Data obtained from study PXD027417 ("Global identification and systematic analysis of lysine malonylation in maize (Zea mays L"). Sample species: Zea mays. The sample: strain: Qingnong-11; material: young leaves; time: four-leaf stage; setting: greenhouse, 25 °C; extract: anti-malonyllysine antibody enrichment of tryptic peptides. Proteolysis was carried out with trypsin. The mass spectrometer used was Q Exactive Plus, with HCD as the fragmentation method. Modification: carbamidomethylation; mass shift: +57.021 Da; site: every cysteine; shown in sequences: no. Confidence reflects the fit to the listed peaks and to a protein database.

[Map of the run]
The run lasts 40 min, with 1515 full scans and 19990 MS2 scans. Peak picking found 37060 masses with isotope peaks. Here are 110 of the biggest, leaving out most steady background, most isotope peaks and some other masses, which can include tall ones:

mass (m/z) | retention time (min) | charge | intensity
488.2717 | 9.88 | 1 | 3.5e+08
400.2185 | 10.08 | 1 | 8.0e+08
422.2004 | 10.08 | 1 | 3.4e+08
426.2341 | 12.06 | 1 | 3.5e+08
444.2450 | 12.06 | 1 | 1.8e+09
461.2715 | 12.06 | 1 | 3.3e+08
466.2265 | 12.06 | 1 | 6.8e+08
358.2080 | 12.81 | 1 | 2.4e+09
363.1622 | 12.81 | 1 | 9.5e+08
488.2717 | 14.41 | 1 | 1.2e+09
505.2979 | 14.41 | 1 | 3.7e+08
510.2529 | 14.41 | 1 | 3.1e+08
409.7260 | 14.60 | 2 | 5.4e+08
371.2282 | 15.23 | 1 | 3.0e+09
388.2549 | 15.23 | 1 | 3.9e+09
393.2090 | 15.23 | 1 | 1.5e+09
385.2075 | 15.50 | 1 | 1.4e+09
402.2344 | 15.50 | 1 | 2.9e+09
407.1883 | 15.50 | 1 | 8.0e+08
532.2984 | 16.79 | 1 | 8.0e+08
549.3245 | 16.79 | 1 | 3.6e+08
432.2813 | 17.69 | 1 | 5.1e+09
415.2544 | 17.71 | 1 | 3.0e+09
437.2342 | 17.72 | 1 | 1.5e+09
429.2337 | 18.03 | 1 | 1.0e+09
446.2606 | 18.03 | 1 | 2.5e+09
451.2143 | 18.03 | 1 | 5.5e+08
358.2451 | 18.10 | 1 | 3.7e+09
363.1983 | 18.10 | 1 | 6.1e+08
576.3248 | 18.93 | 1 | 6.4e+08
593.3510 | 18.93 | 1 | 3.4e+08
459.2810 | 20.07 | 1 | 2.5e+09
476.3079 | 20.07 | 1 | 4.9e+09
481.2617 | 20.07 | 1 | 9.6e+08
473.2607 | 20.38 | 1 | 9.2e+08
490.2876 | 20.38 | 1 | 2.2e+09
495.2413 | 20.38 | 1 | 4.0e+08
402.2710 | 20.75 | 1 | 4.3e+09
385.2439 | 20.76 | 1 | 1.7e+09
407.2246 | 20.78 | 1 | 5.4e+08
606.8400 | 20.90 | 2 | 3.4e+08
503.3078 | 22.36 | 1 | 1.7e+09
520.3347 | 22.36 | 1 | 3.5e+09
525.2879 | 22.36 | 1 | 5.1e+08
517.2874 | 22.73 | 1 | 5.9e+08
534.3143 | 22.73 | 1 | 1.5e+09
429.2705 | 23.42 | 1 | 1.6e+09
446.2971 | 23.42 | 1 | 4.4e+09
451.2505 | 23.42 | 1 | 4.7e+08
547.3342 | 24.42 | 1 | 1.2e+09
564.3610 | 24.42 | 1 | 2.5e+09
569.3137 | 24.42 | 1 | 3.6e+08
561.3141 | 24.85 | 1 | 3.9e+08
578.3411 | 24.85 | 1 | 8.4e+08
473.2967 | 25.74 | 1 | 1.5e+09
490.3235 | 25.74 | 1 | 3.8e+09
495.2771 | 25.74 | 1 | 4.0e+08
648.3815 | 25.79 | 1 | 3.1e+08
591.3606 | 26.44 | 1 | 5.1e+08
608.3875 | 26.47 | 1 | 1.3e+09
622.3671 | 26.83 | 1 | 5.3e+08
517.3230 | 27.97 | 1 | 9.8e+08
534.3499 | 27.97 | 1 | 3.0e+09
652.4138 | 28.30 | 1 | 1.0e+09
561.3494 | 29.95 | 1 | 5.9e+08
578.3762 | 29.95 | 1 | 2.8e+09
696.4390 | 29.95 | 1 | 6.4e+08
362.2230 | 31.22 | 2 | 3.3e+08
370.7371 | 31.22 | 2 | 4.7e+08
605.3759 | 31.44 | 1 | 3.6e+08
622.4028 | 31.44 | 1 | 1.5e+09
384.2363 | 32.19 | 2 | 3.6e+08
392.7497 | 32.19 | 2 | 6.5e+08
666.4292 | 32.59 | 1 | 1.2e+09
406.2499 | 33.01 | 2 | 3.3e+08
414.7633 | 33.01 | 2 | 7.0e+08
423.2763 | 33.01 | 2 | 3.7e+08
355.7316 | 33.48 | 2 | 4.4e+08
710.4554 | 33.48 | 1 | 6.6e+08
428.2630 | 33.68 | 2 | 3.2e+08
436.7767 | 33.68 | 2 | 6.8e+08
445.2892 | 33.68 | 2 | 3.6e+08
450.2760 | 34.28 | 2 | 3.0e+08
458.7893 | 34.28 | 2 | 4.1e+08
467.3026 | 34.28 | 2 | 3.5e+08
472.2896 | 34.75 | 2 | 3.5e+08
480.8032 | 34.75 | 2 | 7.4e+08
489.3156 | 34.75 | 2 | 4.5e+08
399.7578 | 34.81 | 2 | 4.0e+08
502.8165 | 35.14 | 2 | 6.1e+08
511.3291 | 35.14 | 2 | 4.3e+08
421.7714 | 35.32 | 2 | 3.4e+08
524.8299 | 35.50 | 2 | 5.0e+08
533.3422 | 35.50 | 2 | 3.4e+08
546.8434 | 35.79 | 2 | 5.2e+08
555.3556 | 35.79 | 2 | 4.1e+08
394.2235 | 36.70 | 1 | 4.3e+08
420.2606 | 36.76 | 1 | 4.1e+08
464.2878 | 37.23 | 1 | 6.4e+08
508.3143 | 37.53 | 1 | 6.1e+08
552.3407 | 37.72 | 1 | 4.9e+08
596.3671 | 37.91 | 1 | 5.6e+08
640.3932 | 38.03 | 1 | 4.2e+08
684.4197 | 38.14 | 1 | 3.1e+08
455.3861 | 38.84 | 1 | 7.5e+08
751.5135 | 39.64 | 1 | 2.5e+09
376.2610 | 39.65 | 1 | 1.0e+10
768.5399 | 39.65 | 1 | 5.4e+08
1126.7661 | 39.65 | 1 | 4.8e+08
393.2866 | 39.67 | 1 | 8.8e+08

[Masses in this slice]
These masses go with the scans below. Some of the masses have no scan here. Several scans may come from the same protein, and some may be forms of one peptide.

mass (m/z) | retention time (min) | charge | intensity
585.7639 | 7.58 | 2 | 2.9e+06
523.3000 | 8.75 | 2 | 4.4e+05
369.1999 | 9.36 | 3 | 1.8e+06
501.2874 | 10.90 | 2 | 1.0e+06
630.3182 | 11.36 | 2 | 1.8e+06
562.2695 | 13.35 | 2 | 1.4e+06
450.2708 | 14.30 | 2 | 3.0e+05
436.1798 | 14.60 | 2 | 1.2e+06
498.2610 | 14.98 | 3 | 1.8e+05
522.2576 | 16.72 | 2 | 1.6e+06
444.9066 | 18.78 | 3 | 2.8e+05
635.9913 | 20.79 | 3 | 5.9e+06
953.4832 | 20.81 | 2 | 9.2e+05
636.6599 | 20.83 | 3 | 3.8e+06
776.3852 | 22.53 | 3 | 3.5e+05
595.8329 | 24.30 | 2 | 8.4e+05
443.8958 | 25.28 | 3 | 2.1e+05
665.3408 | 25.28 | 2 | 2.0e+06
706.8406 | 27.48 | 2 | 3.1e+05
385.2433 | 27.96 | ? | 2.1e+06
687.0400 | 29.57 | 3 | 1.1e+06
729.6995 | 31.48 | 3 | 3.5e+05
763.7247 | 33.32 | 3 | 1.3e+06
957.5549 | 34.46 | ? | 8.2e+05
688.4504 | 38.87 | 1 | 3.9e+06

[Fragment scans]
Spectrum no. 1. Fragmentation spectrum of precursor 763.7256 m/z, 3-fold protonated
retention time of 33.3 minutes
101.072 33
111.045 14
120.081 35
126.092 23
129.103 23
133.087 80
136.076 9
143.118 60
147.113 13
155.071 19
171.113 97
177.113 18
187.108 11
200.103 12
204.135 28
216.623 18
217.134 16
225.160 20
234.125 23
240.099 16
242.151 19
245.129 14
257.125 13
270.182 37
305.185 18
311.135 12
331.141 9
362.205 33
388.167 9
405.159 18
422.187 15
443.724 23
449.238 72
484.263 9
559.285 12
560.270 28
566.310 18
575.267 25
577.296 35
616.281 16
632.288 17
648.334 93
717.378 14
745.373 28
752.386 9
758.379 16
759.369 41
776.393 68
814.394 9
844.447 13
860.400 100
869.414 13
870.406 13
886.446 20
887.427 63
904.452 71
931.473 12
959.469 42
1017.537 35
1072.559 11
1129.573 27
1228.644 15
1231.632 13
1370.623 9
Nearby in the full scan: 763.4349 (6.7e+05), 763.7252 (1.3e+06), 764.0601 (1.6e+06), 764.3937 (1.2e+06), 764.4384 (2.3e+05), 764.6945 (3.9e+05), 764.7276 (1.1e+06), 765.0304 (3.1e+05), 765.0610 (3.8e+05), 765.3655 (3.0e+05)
Peptide call: GIVPFCK(+86.00)GLDVIQQAQSGTGK
Estimated probability: 99%
Assignments: 101.072 immonium Q | 120.081 immonium F | 129.103 y1-H2O | 143.118 a2 | 147.113 y1 | 171.113 b2 | 187.108 y2-NH3 | 200.103 internal QA | 204.135 y2 | 217.134 internal PF-CO | 242.151 internal IQ | 245.129 internal PF | 257.125 internal QQ | 270.182 b3 | 305.185 y3 | 362.205 y4 | 405.159 internal PFC | 443.724 y9-H2O^2 | 449.238 y5 | 559.285 y6-H2O | 560.270 y6-NH3 | 577.296 y6 | 648.334 y7 | 758.379 y8-H2O | 759.369 y8-NH3 | 776.393 y8 | 886.446 y9-H2O | 887.427 y9-NH3 | 904.452 y9 | 1017.537 y10 | 1231.632 y12

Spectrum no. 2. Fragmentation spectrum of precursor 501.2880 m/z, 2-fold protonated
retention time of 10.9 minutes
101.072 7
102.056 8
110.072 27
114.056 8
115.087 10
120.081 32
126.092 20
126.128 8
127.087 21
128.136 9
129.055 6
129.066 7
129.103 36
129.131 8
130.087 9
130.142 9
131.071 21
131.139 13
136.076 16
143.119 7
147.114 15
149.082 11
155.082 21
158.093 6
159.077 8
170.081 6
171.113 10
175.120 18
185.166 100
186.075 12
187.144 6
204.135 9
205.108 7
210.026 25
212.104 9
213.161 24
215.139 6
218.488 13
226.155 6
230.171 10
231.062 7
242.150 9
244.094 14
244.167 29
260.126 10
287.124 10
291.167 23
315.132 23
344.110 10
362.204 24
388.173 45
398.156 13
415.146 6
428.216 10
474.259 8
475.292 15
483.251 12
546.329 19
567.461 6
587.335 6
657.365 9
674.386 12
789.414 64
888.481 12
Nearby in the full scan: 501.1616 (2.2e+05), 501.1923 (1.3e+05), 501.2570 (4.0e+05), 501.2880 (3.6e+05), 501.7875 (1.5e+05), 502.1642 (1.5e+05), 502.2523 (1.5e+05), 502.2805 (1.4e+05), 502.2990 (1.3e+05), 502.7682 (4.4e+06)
Peptide call: LVDQALASGK
Estimated probability: 99%
Assignments: 101.072 immonium Q | 129.103 y1-H2O | 130.087 y1-NH3 | 147.114 y1 | 185.166 a2 | 204.135 y2 | 213.161 b2 | 291.167 y3 | 315.132 internal DQA | 362.204 y4 | 428.216 internal DQAL | 475.292 y5 | 546.329 y6 | 657.365 y7-NH3 | 674.386 y7 | 789.414 y8 | 888.481 y9

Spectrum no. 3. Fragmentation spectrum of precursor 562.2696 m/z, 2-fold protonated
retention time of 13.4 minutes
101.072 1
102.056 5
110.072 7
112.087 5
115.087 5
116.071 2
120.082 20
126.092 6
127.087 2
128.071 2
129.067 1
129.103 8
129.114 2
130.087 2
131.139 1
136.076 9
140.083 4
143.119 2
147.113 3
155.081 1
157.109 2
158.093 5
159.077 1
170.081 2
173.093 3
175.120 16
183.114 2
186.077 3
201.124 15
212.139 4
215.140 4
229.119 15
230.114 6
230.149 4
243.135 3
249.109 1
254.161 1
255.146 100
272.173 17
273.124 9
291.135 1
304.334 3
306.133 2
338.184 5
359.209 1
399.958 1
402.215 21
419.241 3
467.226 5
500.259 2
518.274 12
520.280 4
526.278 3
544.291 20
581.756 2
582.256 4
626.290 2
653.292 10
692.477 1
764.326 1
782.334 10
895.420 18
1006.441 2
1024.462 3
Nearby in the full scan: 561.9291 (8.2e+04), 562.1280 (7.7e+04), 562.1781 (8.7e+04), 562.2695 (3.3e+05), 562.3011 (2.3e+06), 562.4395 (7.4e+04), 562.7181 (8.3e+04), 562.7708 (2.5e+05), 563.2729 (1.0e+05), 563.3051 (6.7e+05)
Peptide call: VELEADEYR
Estimated probability: 99%
Assignments: 102.056 immonium E | 112.087 immonium R-NH3 | 129.114 immonium R | 136.076 immonium Y | 157.109 y1-H2O | 158.093 y1-NH3 | 175.120 y1 | 201.124 a2 | 229.119 b2 | 338.184 y2 | 467.226 y3 | 582.256 y4 | 653.292 y5 | 764.326 y6-H2O | 782.334 y6 | 895.420 y7 | 1024.462 y8

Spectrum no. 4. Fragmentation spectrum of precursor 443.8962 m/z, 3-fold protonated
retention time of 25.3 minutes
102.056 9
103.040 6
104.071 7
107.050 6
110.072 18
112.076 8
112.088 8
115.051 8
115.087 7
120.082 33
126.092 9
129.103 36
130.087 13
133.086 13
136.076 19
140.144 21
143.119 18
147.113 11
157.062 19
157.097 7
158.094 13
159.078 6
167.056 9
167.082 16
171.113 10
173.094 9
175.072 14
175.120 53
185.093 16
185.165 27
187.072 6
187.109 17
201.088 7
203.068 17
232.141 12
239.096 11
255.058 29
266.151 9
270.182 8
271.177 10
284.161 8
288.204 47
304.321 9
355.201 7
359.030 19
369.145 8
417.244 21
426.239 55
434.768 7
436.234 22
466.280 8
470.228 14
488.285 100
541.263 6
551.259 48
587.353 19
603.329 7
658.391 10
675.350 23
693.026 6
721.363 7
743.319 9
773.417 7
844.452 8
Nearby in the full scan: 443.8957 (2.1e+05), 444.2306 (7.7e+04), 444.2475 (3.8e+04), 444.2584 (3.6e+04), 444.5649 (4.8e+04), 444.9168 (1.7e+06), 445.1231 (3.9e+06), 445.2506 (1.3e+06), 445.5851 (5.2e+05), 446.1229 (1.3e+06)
Peptide call: SDPSVADAVAELR
Estimated probability: 99%
Assignments: 102.056 immonium E | 112.088 immonium R-NH3 | 158.094 y1-NH3 | 175.072 a2 | 175.120 y1 | 203.068 b2 | 266.151 internal PSV-H2O | 271.177 y2-NH3 | 284.161 internal PSV | 288.204 y2 | 355.201 internal PSVA | 369.145 b4-H2O | 417.244 y3 | 470.228 internal PSVAD | 488.285 y4 | 541.263 internal PSVADA | 587.353 y5 | 658.391 y6 | 743.319 b8 | 773.417 y7 | 844.452 y8

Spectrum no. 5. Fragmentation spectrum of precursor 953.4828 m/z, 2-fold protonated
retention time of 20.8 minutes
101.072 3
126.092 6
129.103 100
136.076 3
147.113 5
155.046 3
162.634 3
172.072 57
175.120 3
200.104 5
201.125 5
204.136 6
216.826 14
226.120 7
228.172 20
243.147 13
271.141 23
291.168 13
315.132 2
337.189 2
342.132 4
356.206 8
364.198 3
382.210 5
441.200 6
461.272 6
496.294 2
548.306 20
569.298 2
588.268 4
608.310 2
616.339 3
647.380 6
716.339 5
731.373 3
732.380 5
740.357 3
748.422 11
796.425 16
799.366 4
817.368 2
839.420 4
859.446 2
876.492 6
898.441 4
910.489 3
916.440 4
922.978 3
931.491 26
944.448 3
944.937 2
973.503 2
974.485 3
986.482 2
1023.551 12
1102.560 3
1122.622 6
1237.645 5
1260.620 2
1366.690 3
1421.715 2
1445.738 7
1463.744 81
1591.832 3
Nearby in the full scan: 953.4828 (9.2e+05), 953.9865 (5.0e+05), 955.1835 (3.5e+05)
Peptide call: GNVKPEDVFQTVSK(+86.00)SGK
Estimated probability: 99%
Assignments: 101.072 immonium Q | 129.103 y1-H2O | 147.113 y1 | 155.046 b2-NH3 | 172.072 b2 | 204.136 y2 | 243.147 a3 | 271.141 b3 | 291.168 y3 | 342.132 internal PED | 382.210 b4-NH3 | 441.200 internal PEDV | 496.294 b5 | 588.268 internal PEDVF | 608.310 b11^2 | 740.357 b7 | 839.420 b8 | 859.446 y15-NH3^2 | 986.482 b9

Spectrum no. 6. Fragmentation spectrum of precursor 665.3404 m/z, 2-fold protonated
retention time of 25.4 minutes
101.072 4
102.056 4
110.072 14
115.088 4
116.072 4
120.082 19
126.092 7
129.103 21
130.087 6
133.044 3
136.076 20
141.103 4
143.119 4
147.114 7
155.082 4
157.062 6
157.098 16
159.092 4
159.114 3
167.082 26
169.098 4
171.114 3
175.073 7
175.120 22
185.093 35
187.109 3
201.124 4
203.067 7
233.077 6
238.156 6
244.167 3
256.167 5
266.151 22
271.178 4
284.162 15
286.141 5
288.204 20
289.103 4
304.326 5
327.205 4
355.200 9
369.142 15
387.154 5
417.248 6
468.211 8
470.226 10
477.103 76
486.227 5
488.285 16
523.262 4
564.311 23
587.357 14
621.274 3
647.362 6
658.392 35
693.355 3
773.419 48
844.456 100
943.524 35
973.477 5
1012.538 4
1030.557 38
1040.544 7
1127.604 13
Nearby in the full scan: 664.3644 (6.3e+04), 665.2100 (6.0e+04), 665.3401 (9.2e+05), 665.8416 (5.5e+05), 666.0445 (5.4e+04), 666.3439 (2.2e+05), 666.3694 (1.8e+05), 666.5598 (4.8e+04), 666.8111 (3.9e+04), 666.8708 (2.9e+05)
The same neutral mass as scan 4, at another charge and at about the same time. Shared peaks include scan 4's y1, y2, y3, y4, y5, y6, y7 and y8.
Peptide call: SDPSVADAVAELR
Estimated probability: 99%
Assignments: 102.056 immonium E | 143.119 internal VA-CO | 157.098 internal PS-CO | 159.114 internal SV-CO | 167.082 internal PS-H2O | 169.098 internal SV-H2O | 171.114 internal VA | 175.073 a2 | 175.120 y1 | 185.093 internal PS | 187.109 internal SV | 203.067 b2 | 266.151 internal PSV-H2O | 271.178 y2-NH3 | 284.162 internal PSV | 286.141 internal VAD | 288.204 y2 | 355.200 internal PSVA | 369.142 b4-H2O | 387.154 b4 | 417.248 y3 | 468.211 b5-H2O | 470.226 internal PSVAD | 488.285 y4 | 564.311 y11^2 | 587.357 y5 | 658.392 y6 | 773.419 y7 | 844.456 y8 | 943.524 y9 | 1012.538 y10-H2O | 1030.557 y10 | 1127.604 y11

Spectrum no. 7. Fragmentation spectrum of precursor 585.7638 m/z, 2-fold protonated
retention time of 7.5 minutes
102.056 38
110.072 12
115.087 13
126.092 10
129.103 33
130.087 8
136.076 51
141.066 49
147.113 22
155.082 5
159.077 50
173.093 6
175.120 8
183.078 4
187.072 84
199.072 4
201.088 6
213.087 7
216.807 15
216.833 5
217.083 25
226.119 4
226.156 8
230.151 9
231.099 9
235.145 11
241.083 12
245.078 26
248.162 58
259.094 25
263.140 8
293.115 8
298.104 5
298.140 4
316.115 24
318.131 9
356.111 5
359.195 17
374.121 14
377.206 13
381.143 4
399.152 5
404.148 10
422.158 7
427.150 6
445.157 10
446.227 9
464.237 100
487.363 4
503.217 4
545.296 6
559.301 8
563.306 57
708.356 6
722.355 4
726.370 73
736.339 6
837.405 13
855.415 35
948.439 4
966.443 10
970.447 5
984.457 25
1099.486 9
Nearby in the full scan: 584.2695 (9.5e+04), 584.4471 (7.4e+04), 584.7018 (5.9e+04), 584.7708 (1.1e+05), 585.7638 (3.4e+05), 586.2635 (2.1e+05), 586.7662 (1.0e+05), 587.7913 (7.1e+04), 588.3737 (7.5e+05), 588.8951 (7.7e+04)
Peptide call: ADEEYVSETK
Estimated probability: 99%
Assignments: 102.056 immonium E | 129.103 y1-H2O | 130.087 y1-NH3 | 136.076 immonium Y | 147.113 y1 | 159.077 a2 | 187.072 b2 | 199.072 internal SE-H2O | 213.087 internal ET-H2O | 217.083 internal SE | 230.151 y2-H2O | 231.099 internal ET | 235.145 internal YV-CO | 241.083 internal EE-H2O | 245.078 internal DE | 248.162 y2 | 259.094 internal EE | 263.140 internal YV | 293.115 internal EY | 298.104 b3-H2O | 316.115 b3 | 318.131 internal SET | 356.111 internal DEE-H2O | 359.195 y3-H2O | 374.121 internal DEE | 377.206 y3 | 404.148 internal EEY-H2O | 422.158 internal EEY | 427.150 b4-H2O | 445.157 b4 | 446.227 y4-H2O | 464.237 y4 | 545.296 y5-H2O | 563.306 y5 | 708.356 y6-H2O | 726.370 y6 | 837.405 y7-H2O | 855.415 y7 | 966.443 y8-H2O | 984.457 y8 | 1099.486 y9

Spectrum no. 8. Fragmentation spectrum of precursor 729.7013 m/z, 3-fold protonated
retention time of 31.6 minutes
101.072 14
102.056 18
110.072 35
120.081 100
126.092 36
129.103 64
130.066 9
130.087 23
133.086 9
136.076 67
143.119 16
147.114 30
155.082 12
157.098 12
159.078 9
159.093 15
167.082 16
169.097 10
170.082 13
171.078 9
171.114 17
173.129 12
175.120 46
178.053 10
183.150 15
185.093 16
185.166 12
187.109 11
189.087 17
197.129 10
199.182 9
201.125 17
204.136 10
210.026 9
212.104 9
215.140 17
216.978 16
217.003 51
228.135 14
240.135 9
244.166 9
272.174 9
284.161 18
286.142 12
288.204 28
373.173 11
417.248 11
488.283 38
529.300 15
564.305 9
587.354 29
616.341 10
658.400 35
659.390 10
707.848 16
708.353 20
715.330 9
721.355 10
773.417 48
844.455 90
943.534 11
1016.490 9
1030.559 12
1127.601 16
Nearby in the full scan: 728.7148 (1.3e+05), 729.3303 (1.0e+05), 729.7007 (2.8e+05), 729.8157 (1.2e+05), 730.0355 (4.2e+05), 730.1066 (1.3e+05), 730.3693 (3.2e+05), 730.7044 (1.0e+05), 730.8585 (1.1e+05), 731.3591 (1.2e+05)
Compared with scan 4, this peptide measures about 857.42 Da heavier. The peaks in common include that scan's y1, y2, y3, y4, y5, y6, y7 and y8.
Peptide call: STINLDK(+86.00)SDPSVADAVAELR
Estimated probability: 99%
Assignments: 102.056 immonium E | 171.078 b2-H2O | 175.120 y1 | 189.087 b2 | 284.161 b3-H2O | 286.142 internal VAD | 288.204 y2 | 373.173 internal SVAD | 417.248 y3 | 488.283 y4 | 529.300 b5 | 564.305 y11^2 | 587.354 y5 | 658.400 y6 | 707.848 b13^2 | 708.353 b13^2 isotope | 773.417 y7 | 844.455 y8 | 943.534 y9 | 1030.559 y10 | 1127.601 y11

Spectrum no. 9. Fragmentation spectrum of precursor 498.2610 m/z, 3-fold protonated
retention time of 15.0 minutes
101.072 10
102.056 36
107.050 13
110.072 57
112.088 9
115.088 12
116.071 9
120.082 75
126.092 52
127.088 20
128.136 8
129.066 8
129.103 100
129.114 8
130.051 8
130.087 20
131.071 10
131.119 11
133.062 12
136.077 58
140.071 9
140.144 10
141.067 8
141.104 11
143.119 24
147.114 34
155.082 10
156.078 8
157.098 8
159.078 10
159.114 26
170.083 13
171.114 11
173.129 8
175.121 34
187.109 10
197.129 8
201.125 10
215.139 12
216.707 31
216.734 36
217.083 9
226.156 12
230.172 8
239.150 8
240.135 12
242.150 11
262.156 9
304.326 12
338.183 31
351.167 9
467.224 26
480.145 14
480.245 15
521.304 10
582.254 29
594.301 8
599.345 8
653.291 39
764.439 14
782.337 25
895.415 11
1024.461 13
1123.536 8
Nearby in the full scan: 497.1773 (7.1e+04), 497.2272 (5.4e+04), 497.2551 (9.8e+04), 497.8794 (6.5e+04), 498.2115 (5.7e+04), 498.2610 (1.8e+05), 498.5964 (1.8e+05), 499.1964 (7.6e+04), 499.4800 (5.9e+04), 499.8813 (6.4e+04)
Against scan 3, this peptide measures about 369.24 Da heavier. The peaks in common include that scan's y1, y2, y3, y4, y5, y6, y7 and y8.
Peptide call: LQKVELEADEYR
Estimated probability: 99%
Assignments: 101.072 immonium Q | 102.056 immonium E | 112.088 immonium R-NH3 | 129.114 immonium R | 136.077 immonium Y | 175.121 y1 | 226.156 b4-H2O^2 | 242.150 b2 | 338.183 y2 | 467.224 y3 | 582.254 y4 | 653.291 y5 | 782.337 y6 | 895.415 y7 | 1024.461 y8 | 1123.536 y9

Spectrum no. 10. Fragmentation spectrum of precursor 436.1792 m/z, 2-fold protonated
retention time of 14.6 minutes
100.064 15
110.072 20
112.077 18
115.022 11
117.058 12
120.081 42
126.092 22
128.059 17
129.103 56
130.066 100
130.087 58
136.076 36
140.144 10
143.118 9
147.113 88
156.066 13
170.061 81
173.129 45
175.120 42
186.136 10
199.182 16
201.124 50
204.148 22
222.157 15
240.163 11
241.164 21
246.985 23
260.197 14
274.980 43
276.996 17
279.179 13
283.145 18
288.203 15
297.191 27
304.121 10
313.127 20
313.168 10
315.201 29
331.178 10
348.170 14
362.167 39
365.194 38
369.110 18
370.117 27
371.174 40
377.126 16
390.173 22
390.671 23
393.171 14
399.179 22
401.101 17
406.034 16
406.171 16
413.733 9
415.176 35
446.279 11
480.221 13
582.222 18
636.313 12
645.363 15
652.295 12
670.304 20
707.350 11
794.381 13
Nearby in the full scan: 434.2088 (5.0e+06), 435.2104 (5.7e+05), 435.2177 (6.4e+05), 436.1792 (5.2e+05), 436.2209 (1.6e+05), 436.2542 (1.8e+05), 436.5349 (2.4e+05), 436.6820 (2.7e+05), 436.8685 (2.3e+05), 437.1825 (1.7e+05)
Peptide call: unidentified

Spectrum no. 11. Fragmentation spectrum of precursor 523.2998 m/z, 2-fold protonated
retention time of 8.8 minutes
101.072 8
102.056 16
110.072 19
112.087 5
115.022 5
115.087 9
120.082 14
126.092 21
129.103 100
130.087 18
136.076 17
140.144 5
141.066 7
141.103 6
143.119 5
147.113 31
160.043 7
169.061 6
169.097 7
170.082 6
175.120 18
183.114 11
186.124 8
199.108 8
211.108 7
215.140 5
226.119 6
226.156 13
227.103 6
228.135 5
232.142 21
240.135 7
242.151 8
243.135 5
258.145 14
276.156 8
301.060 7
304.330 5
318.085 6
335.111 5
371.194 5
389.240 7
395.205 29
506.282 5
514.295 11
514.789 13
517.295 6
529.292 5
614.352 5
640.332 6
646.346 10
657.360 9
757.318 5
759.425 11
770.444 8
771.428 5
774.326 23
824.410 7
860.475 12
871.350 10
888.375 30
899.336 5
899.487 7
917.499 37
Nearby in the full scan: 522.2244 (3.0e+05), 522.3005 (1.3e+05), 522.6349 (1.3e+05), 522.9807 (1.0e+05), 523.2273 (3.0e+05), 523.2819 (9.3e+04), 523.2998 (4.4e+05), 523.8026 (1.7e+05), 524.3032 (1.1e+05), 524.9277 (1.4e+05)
Peptide call: KGTLEQLEK
Estimated probability: 99%
Assignments: 101.072 immonium Q | 102.056 immonium E | 129.103 y1-H2O | 130.087 y1-NH3 | 147.113 y1 | 169.097 b2-NH3 | 186.124 b2 | 258.145 y2-H2O | 276.156 y2 | 371.194 internal LEQ | 389.240 y3 | 514.295 parent-H2O^2 | 514.789 parent-NH3^2 | 517.295 y4 | 529.292 b5 | 640.332 b6-NH3 | 646.346 y5 | 657.360 b6 | 759.425 y6 | 770.444 b7 | 860.475 y7 | 899.487 b8 | 917.499 y8

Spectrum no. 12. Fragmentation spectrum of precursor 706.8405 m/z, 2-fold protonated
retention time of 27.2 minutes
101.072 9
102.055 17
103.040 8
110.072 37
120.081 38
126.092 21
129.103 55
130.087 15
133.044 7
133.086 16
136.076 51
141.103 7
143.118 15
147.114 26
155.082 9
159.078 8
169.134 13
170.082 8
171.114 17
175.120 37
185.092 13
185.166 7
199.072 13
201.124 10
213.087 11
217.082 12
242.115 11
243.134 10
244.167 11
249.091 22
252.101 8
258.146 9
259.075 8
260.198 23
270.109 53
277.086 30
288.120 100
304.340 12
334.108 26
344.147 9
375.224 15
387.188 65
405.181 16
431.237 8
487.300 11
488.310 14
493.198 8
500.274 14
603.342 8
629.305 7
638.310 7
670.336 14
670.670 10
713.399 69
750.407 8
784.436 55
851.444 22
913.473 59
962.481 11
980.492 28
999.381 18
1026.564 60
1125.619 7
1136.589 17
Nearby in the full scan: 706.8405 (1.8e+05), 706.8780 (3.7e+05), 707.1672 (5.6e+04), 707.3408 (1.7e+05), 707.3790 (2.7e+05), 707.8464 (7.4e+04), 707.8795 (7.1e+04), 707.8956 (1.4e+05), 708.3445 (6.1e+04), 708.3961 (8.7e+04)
Peptide call: M(+15.99)EGVETFDIDLK
Estimated probability: 99%
Assignments: 102.055 immonium E | 120.081 immonium F | 129.103 y1-H2O | 130.087 y1-NH3 | 147.114 y1 | 213.087 b2-CH4SO | 249.091 a2 | 259.075 b2-H2O | 260.198 y2 | 270.109 b3-CH4SO | 277.086 b2 | 334.108 b3 | 344.147 internal DID | 375.224 y3 | 387.188 internal GVET | 488.310 y4 | 493.198 internal ETFD | 603.342 y5 | 750.407 y6 | 962.481 y8-H2O | 980.492 y8 | 1136.589 y10

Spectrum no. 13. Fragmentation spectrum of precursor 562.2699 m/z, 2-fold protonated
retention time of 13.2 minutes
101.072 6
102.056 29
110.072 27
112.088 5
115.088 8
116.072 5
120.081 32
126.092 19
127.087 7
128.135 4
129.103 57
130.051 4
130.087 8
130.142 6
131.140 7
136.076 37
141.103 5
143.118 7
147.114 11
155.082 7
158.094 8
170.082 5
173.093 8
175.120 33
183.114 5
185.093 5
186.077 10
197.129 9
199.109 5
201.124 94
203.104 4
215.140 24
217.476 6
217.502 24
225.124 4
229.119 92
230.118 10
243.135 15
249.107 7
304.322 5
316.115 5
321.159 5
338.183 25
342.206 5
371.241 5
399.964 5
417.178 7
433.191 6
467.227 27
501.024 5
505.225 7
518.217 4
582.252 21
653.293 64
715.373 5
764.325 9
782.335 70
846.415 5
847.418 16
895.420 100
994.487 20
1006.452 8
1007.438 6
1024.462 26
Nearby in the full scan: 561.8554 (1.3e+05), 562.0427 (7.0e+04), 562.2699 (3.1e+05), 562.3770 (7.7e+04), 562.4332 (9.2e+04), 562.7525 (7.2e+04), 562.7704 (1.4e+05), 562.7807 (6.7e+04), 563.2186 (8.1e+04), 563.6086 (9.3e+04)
Same precursor as scan 3 and at about the same time. Shared peaks include scan 3's y1, y2, y3, y4, y5, y6, y7 and y8.
Peptide call: VELEADEYR
Estimated probability: 99%
Assignments: 102.056 immonium E | 112.088 immonium R-NH3 | 136.076 immonium Y | 158.094 y1-NH3 | 175.120 y1 | 201.124 a2 | 215.140 internal EL-CO | 225.124 internal EL-H2O | 229.119 b2 | 230.118 b2 isotope | 243.135 internal EL | 316.115 internal EAD | 321.159 y2-NH3 | 338.183 y2 | 342.206 b3 | 467.227 y3 | 582.252 y4 | 653.293 y5 | 764.325 y6-H2O | 782.335 y6 | 895.420 y7 | 1006.452 y8-H2O | 1007.438 y8-NH3 | 1024.462 y8

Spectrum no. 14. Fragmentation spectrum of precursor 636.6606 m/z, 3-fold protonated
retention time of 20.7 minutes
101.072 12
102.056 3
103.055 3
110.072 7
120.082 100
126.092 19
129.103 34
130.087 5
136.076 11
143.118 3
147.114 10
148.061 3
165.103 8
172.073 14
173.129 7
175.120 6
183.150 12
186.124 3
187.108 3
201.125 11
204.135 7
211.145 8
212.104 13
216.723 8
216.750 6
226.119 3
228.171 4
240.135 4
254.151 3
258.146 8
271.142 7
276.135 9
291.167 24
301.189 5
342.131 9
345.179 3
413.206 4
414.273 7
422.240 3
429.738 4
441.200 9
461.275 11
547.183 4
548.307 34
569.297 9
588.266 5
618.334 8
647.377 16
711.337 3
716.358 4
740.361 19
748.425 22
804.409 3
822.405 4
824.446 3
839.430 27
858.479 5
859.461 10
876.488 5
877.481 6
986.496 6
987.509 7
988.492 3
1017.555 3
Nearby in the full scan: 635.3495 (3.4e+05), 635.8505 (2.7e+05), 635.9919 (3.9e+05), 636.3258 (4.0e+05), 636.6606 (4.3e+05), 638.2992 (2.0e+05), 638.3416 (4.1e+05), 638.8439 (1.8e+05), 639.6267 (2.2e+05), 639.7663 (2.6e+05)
Peptide call: GNVKPEDVFQTVSK(+86.00)SGK with an M+2 precursor
Estimated probability: 90%
Assignments: 101.072 immonium Q | 102.056 immonium E | 120.082 immonium F | 129.103 y1-H2O | 130.087 y1-NH3 | 147.114 y1 | 172.073 b2 | 186.124 y2-H2O | 187.108 y2-NH3 | 204.135 y2 | 240.135 b5-NH3^2 | 271.142 b3 | 291.167 y3 | 342.131 internal PED | 441.200 internal PEDV | 588.266 internal PEDVF | 740.361 b7 | 822.405 b8-NH3 | 839.430 b8 | 986.496 b9 | 987.509 b9 isotope

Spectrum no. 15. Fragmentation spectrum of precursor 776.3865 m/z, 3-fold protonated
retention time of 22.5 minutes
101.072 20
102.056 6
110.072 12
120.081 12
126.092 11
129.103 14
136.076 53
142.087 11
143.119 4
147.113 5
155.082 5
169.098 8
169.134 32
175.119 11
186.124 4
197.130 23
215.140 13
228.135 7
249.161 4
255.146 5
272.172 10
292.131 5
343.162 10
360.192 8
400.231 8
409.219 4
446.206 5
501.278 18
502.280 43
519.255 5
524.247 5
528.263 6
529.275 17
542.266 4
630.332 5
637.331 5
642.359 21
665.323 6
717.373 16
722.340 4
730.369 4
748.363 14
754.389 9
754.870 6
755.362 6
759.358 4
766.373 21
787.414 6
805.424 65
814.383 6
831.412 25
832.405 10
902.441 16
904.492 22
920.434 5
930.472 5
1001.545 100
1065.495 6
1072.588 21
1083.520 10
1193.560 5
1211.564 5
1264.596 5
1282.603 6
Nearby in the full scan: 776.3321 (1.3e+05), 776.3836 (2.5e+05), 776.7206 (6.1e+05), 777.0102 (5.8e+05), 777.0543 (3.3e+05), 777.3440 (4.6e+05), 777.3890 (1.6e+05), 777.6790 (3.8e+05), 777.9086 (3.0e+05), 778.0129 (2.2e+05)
Peptide call: ELDK(+86.00)HTPGYQAPVYIEQPR
Estimated probability: 98%
Assignments: 101.072 immonium Q | 102.056 a1 | 110.072 immonium H | 136.076 immonium Y | 155.082 internal PG | 169.098 internal AP | 169.134 internal PV-CO | 175.119 y1 | 197.130 internal PV | 215.140 a2 | 255.146 y2-NH3 | 272.172 y2 | 292.131 internal YQ | 360.192 internal PVY | 400.231 y3 | 446.206 internal PGYQ | 501.278 y8^2 | 529.275 y4 | 642.359 y5 | 730.369 internal PVYIEQ | 787.414 y6-H2O | 805.424 y6 | 904.492 y7 | 1001.545 y8 | 1072.588 y9

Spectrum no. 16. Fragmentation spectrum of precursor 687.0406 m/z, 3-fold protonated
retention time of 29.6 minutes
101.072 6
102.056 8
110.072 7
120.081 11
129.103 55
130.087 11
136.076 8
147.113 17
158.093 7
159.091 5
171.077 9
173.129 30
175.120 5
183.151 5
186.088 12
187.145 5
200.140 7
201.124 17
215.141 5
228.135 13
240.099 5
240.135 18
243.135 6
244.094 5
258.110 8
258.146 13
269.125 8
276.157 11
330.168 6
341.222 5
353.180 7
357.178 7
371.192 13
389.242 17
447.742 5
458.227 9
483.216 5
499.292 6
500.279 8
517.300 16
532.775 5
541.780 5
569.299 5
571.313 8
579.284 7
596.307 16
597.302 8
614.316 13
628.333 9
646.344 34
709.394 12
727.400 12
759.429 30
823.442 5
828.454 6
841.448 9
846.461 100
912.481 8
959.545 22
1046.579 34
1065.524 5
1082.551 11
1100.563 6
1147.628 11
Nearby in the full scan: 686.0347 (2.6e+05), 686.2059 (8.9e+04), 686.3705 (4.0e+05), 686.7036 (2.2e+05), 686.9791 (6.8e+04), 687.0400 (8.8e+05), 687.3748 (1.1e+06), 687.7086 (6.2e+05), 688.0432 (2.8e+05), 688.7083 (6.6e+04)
Peptide call: EKENLINATSISLEQLEK
Estimated probability: 99%
Assignments: 101.072 immonium Q | 102.056 a1 | 129.103 y1-H2O | 130.087 y1-NH3 | 147.113 y1 | 158.093 internal NA-CO | 173.129 internal SI-CO | 186.088 internal NA | 200.140 internal NL-CO | 201.124 internal SI | 215.141 internal LE-CO | 228.135 internal NL | 240.099 internal EQ-H2O | 240.135 b2-H2O | 243.135 internal LE | 244.094 internal EN | 258.110 internal EQ | 258.146 b2 | 276.157 y2 | 330.168 internal SLE | 341.222 internal NLI | 353.180 internal LEQ-H2O | 357.178 internal ENL | 371.192 internal LEQ | 389.242 y3 | 447.742 b8-H2O^2 | 458.227 internal SLEQ | 499.292 y4-H2O | 500.279 y4-NH3 | 517.300 y4 | 541.780 b10-H2O^2 | 596.307 b5-H2O | 597.302 b5-H2O isotope | 614.316 b5 | 628.333 y5-H2O | 646.344 y5 | 709.394 b6-H2O | 727.400 b6 | 759.429 y6 | 823.442 b7-H2O | 828.454 y7-H2O | 841.448 b7 | 846.461 y7 | 912.481 b8 | 959.545 y8 | 1046.579 y9 | 1082.551 b10-H2O | 1100.563 b10 | 1147.628 y10

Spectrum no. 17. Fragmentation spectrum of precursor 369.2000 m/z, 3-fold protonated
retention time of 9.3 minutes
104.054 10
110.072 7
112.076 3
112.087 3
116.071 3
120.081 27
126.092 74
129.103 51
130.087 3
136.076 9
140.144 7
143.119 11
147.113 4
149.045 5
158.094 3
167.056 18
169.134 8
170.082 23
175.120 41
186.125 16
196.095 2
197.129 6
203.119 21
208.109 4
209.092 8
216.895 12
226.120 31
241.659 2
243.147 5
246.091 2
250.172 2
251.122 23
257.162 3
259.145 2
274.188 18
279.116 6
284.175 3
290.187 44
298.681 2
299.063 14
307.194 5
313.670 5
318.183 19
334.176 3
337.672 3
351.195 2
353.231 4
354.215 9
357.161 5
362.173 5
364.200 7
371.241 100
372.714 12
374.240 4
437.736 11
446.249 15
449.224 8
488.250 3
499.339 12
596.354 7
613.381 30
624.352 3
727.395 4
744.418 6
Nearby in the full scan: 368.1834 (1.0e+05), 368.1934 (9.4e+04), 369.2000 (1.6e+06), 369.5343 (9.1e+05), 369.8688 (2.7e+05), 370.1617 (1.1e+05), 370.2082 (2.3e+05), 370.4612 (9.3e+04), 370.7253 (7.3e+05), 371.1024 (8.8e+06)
Peptide call: K(+86.00)FMNKPVR
Estimated probability: 99%
Assignments: 104.054 immonium M | 112.087 immonium R-NH3 | 120.081 immonium F | 158.094 y1-NH3 | 169.134 internal PV-CO | 175.120 y1 | 186.125 y3^2 | 197.129 internal PV | 241.659 y4-NH3^2 | 243.147 internal NK | 246.091 internal MN | 250.172 y4^2 | 251.122 internal FM-CO | 257.162 y2-NH3 | 274.188 y2 | 279.116 internal FM | 298.681 y5-NH3^2 | 307.194 y5^2 | 334.176 a2 | 353.231 y3-H2O | 354.215 y3-NH3 | 362.173 b2 | 364.200 y6-NH3^2 | 371.241 y3 | 372.714 y6^2 | 437.736 y7-NH3^2 | 446.249 y7^2 | 499.339 y4 | 596.354 y5-NH3 | 613.381 y5 | 727.395 y6-NH3 | 744.418 y6

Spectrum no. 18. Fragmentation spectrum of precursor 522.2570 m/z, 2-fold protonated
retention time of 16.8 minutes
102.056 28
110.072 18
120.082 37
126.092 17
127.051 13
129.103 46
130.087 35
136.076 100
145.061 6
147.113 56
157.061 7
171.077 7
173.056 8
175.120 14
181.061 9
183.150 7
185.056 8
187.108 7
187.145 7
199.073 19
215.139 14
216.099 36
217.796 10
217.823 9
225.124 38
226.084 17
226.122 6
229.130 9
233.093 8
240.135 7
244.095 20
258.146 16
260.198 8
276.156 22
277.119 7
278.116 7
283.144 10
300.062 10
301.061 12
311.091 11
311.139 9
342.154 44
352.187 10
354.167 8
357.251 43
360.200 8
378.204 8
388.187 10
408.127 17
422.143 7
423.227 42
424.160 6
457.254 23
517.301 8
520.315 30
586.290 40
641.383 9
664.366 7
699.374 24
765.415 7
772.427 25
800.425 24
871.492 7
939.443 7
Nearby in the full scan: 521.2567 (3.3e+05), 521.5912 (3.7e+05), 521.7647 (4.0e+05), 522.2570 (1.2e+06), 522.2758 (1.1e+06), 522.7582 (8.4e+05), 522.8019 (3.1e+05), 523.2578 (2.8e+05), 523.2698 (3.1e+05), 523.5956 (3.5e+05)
Peptide call: NETLYFEK
Estimated probability: 99%
Assignments: 102.056 immonium E | 120.082 immonium F | 129.103 y1-H2O | 130.087 y1-NH3 | 136.076 immonium Y | 147.113 y1 | 187.145 internal TL-CO | 215.139 internal TL | 216.099 a2 | 226.084 b2-H2O | 244.095 b2 | 258.146 y2-H2O | 276.156 y2 | 277.119 internal FE | 283.144 internal YF-CO | 311.139 internal YF | 360.200 internal TLY-H2O | 378.204 internal TLY | 423.227 y3 | 586.290 y4 | 699.374 y5 | 800.425 y6

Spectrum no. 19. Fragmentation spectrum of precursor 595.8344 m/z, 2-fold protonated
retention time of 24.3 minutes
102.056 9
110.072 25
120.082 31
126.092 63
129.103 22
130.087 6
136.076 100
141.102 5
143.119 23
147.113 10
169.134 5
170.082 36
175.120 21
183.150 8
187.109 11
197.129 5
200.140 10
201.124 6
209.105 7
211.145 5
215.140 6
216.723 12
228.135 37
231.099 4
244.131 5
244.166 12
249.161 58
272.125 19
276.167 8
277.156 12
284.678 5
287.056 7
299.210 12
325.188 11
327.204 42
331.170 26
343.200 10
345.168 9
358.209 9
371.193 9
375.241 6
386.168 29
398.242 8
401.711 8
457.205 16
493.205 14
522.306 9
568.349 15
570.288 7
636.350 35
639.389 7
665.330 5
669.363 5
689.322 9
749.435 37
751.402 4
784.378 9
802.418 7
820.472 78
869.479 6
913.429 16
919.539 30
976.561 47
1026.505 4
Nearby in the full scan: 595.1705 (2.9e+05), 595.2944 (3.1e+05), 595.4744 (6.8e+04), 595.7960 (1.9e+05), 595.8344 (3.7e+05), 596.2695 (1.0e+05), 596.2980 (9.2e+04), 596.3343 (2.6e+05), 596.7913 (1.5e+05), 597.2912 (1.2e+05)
Peptide call: K(+86.00)GVAINFVTR
Estimated probability: 99%
Assignments: 120.082 immonium F | 175.120 y1 | 187.109 a1 | 228.135 internal GVA | 244.131 a2 | 272.125 b2 | 276.167 y2 | 343.200 a3 | 358.209 y3-NH3 | 371.193 b3 | 375.241 y3 | 398.242 internal VAIN | 522.306 y4 | 636.350 y5 | 669.363 b6 | 749.435 y6 | 820.472 y7 | 919.539 y8 | 976.561 y9

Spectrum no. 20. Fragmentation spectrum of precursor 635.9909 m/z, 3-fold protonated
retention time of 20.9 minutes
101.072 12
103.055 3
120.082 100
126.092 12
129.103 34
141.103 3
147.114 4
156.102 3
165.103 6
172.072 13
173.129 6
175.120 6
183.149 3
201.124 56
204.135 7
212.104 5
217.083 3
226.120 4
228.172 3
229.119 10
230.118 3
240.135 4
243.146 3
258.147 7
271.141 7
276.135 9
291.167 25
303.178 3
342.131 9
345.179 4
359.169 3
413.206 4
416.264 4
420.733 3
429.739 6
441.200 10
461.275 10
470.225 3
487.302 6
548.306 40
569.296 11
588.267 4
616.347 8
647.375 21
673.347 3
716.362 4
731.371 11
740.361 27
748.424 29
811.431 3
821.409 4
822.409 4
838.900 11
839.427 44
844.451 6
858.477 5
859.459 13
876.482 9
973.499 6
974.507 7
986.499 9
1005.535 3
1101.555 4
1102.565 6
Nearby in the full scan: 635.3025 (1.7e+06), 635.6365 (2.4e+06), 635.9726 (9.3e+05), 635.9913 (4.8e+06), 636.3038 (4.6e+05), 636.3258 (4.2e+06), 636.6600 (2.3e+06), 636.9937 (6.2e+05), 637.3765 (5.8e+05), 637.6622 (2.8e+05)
Same neutral mass as scan 5, at another charge and at about the same time. Shared peaks include scan 5's b2, b3, b7, b8, b9, y1, y2 and y3.
Peptide call: GNVKPEDVFQTVSK(+86.00)SGK
Estimated probability: 99%
Assignments: 101.072 immonium Q | 120.082 immonium F | 129.103 y1-H2O | 147.114 y1 | 172.072 b2 | 204.135 y2 | 240.135 b5-NH3^2 | 243.146 a3 | 271.141 b3 | 291.167 y3 | 342.131 internal PED | 441.200 internal PEDV | 470.225 internal KPED | 588.267 internal PEDVF | 740.361 b7 | 811.431 a8 | 822.409 b8-NH3 | 839.427 b8 | 986.499 b9

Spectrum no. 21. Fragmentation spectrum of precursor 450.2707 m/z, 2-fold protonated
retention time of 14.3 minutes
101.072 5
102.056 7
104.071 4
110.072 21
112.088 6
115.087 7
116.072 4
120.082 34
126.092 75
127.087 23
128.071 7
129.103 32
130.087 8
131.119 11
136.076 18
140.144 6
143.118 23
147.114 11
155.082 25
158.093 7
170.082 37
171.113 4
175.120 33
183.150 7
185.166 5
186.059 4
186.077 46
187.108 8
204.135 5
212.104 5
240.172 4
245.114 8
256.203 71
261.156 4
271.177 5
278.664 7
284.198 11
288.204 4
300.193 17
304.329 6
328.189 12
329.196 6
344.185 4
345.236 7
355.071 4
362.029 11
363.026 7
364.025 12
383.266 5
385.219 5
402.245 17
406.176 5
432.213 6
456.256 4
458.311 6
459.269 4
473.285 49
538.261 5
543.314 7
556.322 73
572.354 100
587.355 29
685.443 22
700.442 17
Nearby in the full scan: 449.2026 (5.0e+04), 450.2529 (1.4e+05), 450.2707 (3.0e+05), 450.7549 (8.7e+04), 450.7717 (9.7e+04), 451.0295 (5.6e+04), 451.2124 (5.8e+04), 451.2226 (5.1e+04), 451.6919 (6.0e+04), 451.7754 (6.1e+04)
Peptide call: K(+86.00)LVAGGLR
Estimated probability: 99%
Assignments: 112.088 immonium R-NH3 | 158.093 y1-NH3 | 175.120 y1 | 187.108 a1 | 271.177 y2-NH3 | 284.198 internal LVA | 288.204 y2 | 300.193 a2 | 328.189 b2 | 385.219 y4-NH3 | 402.245 y4 | 456.256 y5-NH3 | 473.285 y5 | 572.354 y6 | 685.443 y7

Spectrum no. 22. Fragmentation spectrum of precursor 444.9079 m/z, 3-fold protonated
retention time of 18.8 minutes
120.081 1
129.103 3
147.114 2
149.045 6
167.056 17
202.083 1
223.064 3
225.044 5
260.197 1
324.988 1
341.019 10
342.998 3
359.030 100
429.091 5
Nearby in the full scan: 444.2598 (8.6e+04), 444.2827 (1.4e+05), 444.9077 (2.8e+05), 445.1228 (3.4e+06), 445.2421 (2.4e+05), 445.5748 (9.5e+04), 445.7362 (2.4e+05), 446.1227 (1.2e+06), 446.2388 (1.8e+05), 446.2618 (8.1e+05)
Peptide call: SNALDKVESEIK
Estimated probability: 90%
Assignments: 129.103 y1-H2O | 147.114 y1 | 202.083 b2 | 260.197 y2

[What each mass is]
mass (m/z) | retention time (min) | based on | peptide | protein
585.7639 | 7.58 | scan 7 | ADEEYVSETK | Photosystem II repair protein PSB27-H1 chloroplastic (C0P7G8)
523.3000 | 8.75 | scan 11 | KGTLEQLEK | atpF
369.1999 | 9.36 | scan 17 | K(+86.00)FMNKPVR | Eukaryotic initiation factor 4A (Q41741)
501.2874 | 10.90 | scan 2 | LVDQALASGK | phosphoglycerate mutase (2,3-diphosphoglycerate-independent) (C0HHU2)
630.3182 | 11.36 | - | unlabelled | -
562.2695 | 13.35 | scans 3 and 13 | VELEADEYR | atpF
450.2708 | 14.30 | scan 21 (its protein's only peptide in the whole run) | K(+86.00)LVAGGLR | Serine carboxypeptidase-like 34 (A0A3L6EGB3) (rests on one peptide)
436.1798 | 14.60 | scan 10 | unlabelled | -
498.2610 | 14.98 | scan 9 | LQKVELEADEYR | atpF
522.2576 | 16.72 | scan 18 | NETLYFEK | atpF
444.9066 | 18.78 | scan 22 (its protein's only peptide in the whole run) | SNALDKVESEIK | ATPO (rests on one peptide)
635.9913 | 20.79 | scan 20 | GNVKPEDVFQTVSK(+86.00)SGK | Copper transport protein CCH (B6SQL3)
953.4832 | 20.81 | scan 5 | GNVKPEDVFQTVSK(+86.00)SGK | Copper transport protein CCH (B6SQL3)
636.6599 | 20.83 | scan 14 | GNVKPEDVFQTVSK(+86.00)SGK with an M+2 precursor | Copper transport protein CCH (B6SQL3)
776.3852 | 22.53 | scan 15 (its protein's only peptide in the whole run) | ELDK(+86.00)HTPGYQAPVYIEQPR | Ribonuclease P protein subunit p25-like protein (A0A3L6ELD5) (rests on one peptide)
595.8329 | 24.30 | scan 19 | K(+86.00)GVAINFVTR | Eukaryotic initiation factor 4A (Q41741)
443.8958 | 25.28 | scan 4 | SDPSVADAVAELR | Photosystem II repair protein PSB27-H1 chloroplastic (C0P7G8)
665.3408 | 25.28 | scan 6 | SDPSVADAVAELR | Photosystem II repair protein PSB27-H1 chloroplastic (C0P7G8)
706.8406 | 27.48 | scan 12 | M(+15.99)EGVETFDIDLK | Copper transport protein CCH (B6SQL3)
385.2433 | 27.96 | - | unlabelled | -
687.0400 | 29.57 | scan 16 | EKENLINATSISLEQLEK | atpF
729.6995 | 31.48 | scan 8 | STINLDK(+86.00)SDPSVADAVAELR | Photosystem II repair protein PSB27-H1 chloroplastic (C0P7G8)
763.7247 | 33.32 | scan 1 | GIVPFCK(+86.00)GLDVIQQAQSGTGK | Eukaryotic initiation factor 4A (Q41741)
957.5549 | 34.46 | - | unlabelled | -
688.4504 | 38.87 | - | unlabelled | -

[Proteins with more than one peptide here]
- Scans 1, 17 and 19: 3 peptides of Eukaryotic initiation factor 4A (Q41741). These scans cover residues 67-87, 230-237 and 373-382 of its 410 residues.
- Scans 3, 9, 11, 13, 16 and 18: 5 peptides of ATP synthase subunit b, chloroplastic (atpF, P48186). These scans cover residues 72-80, 85-96, 106-123 and 126-133 of its 183 residues.
- Scans 4, 6, 7 and 8: 3 peptides of Photosystem II repair protein PSB27-H1 chloroplastic (LOC100282043, C0P7G8). These scans cover residues 66-75 and 83-102 of its 170 residues.
- Scans 5, 12, 14 and 20: 2 peptides of Copper transport protein CCH (ZEAMMB73_Zm00001d016691, B6SQL3). These scans cover residues 29-40 and 48-64 of its 112 residues.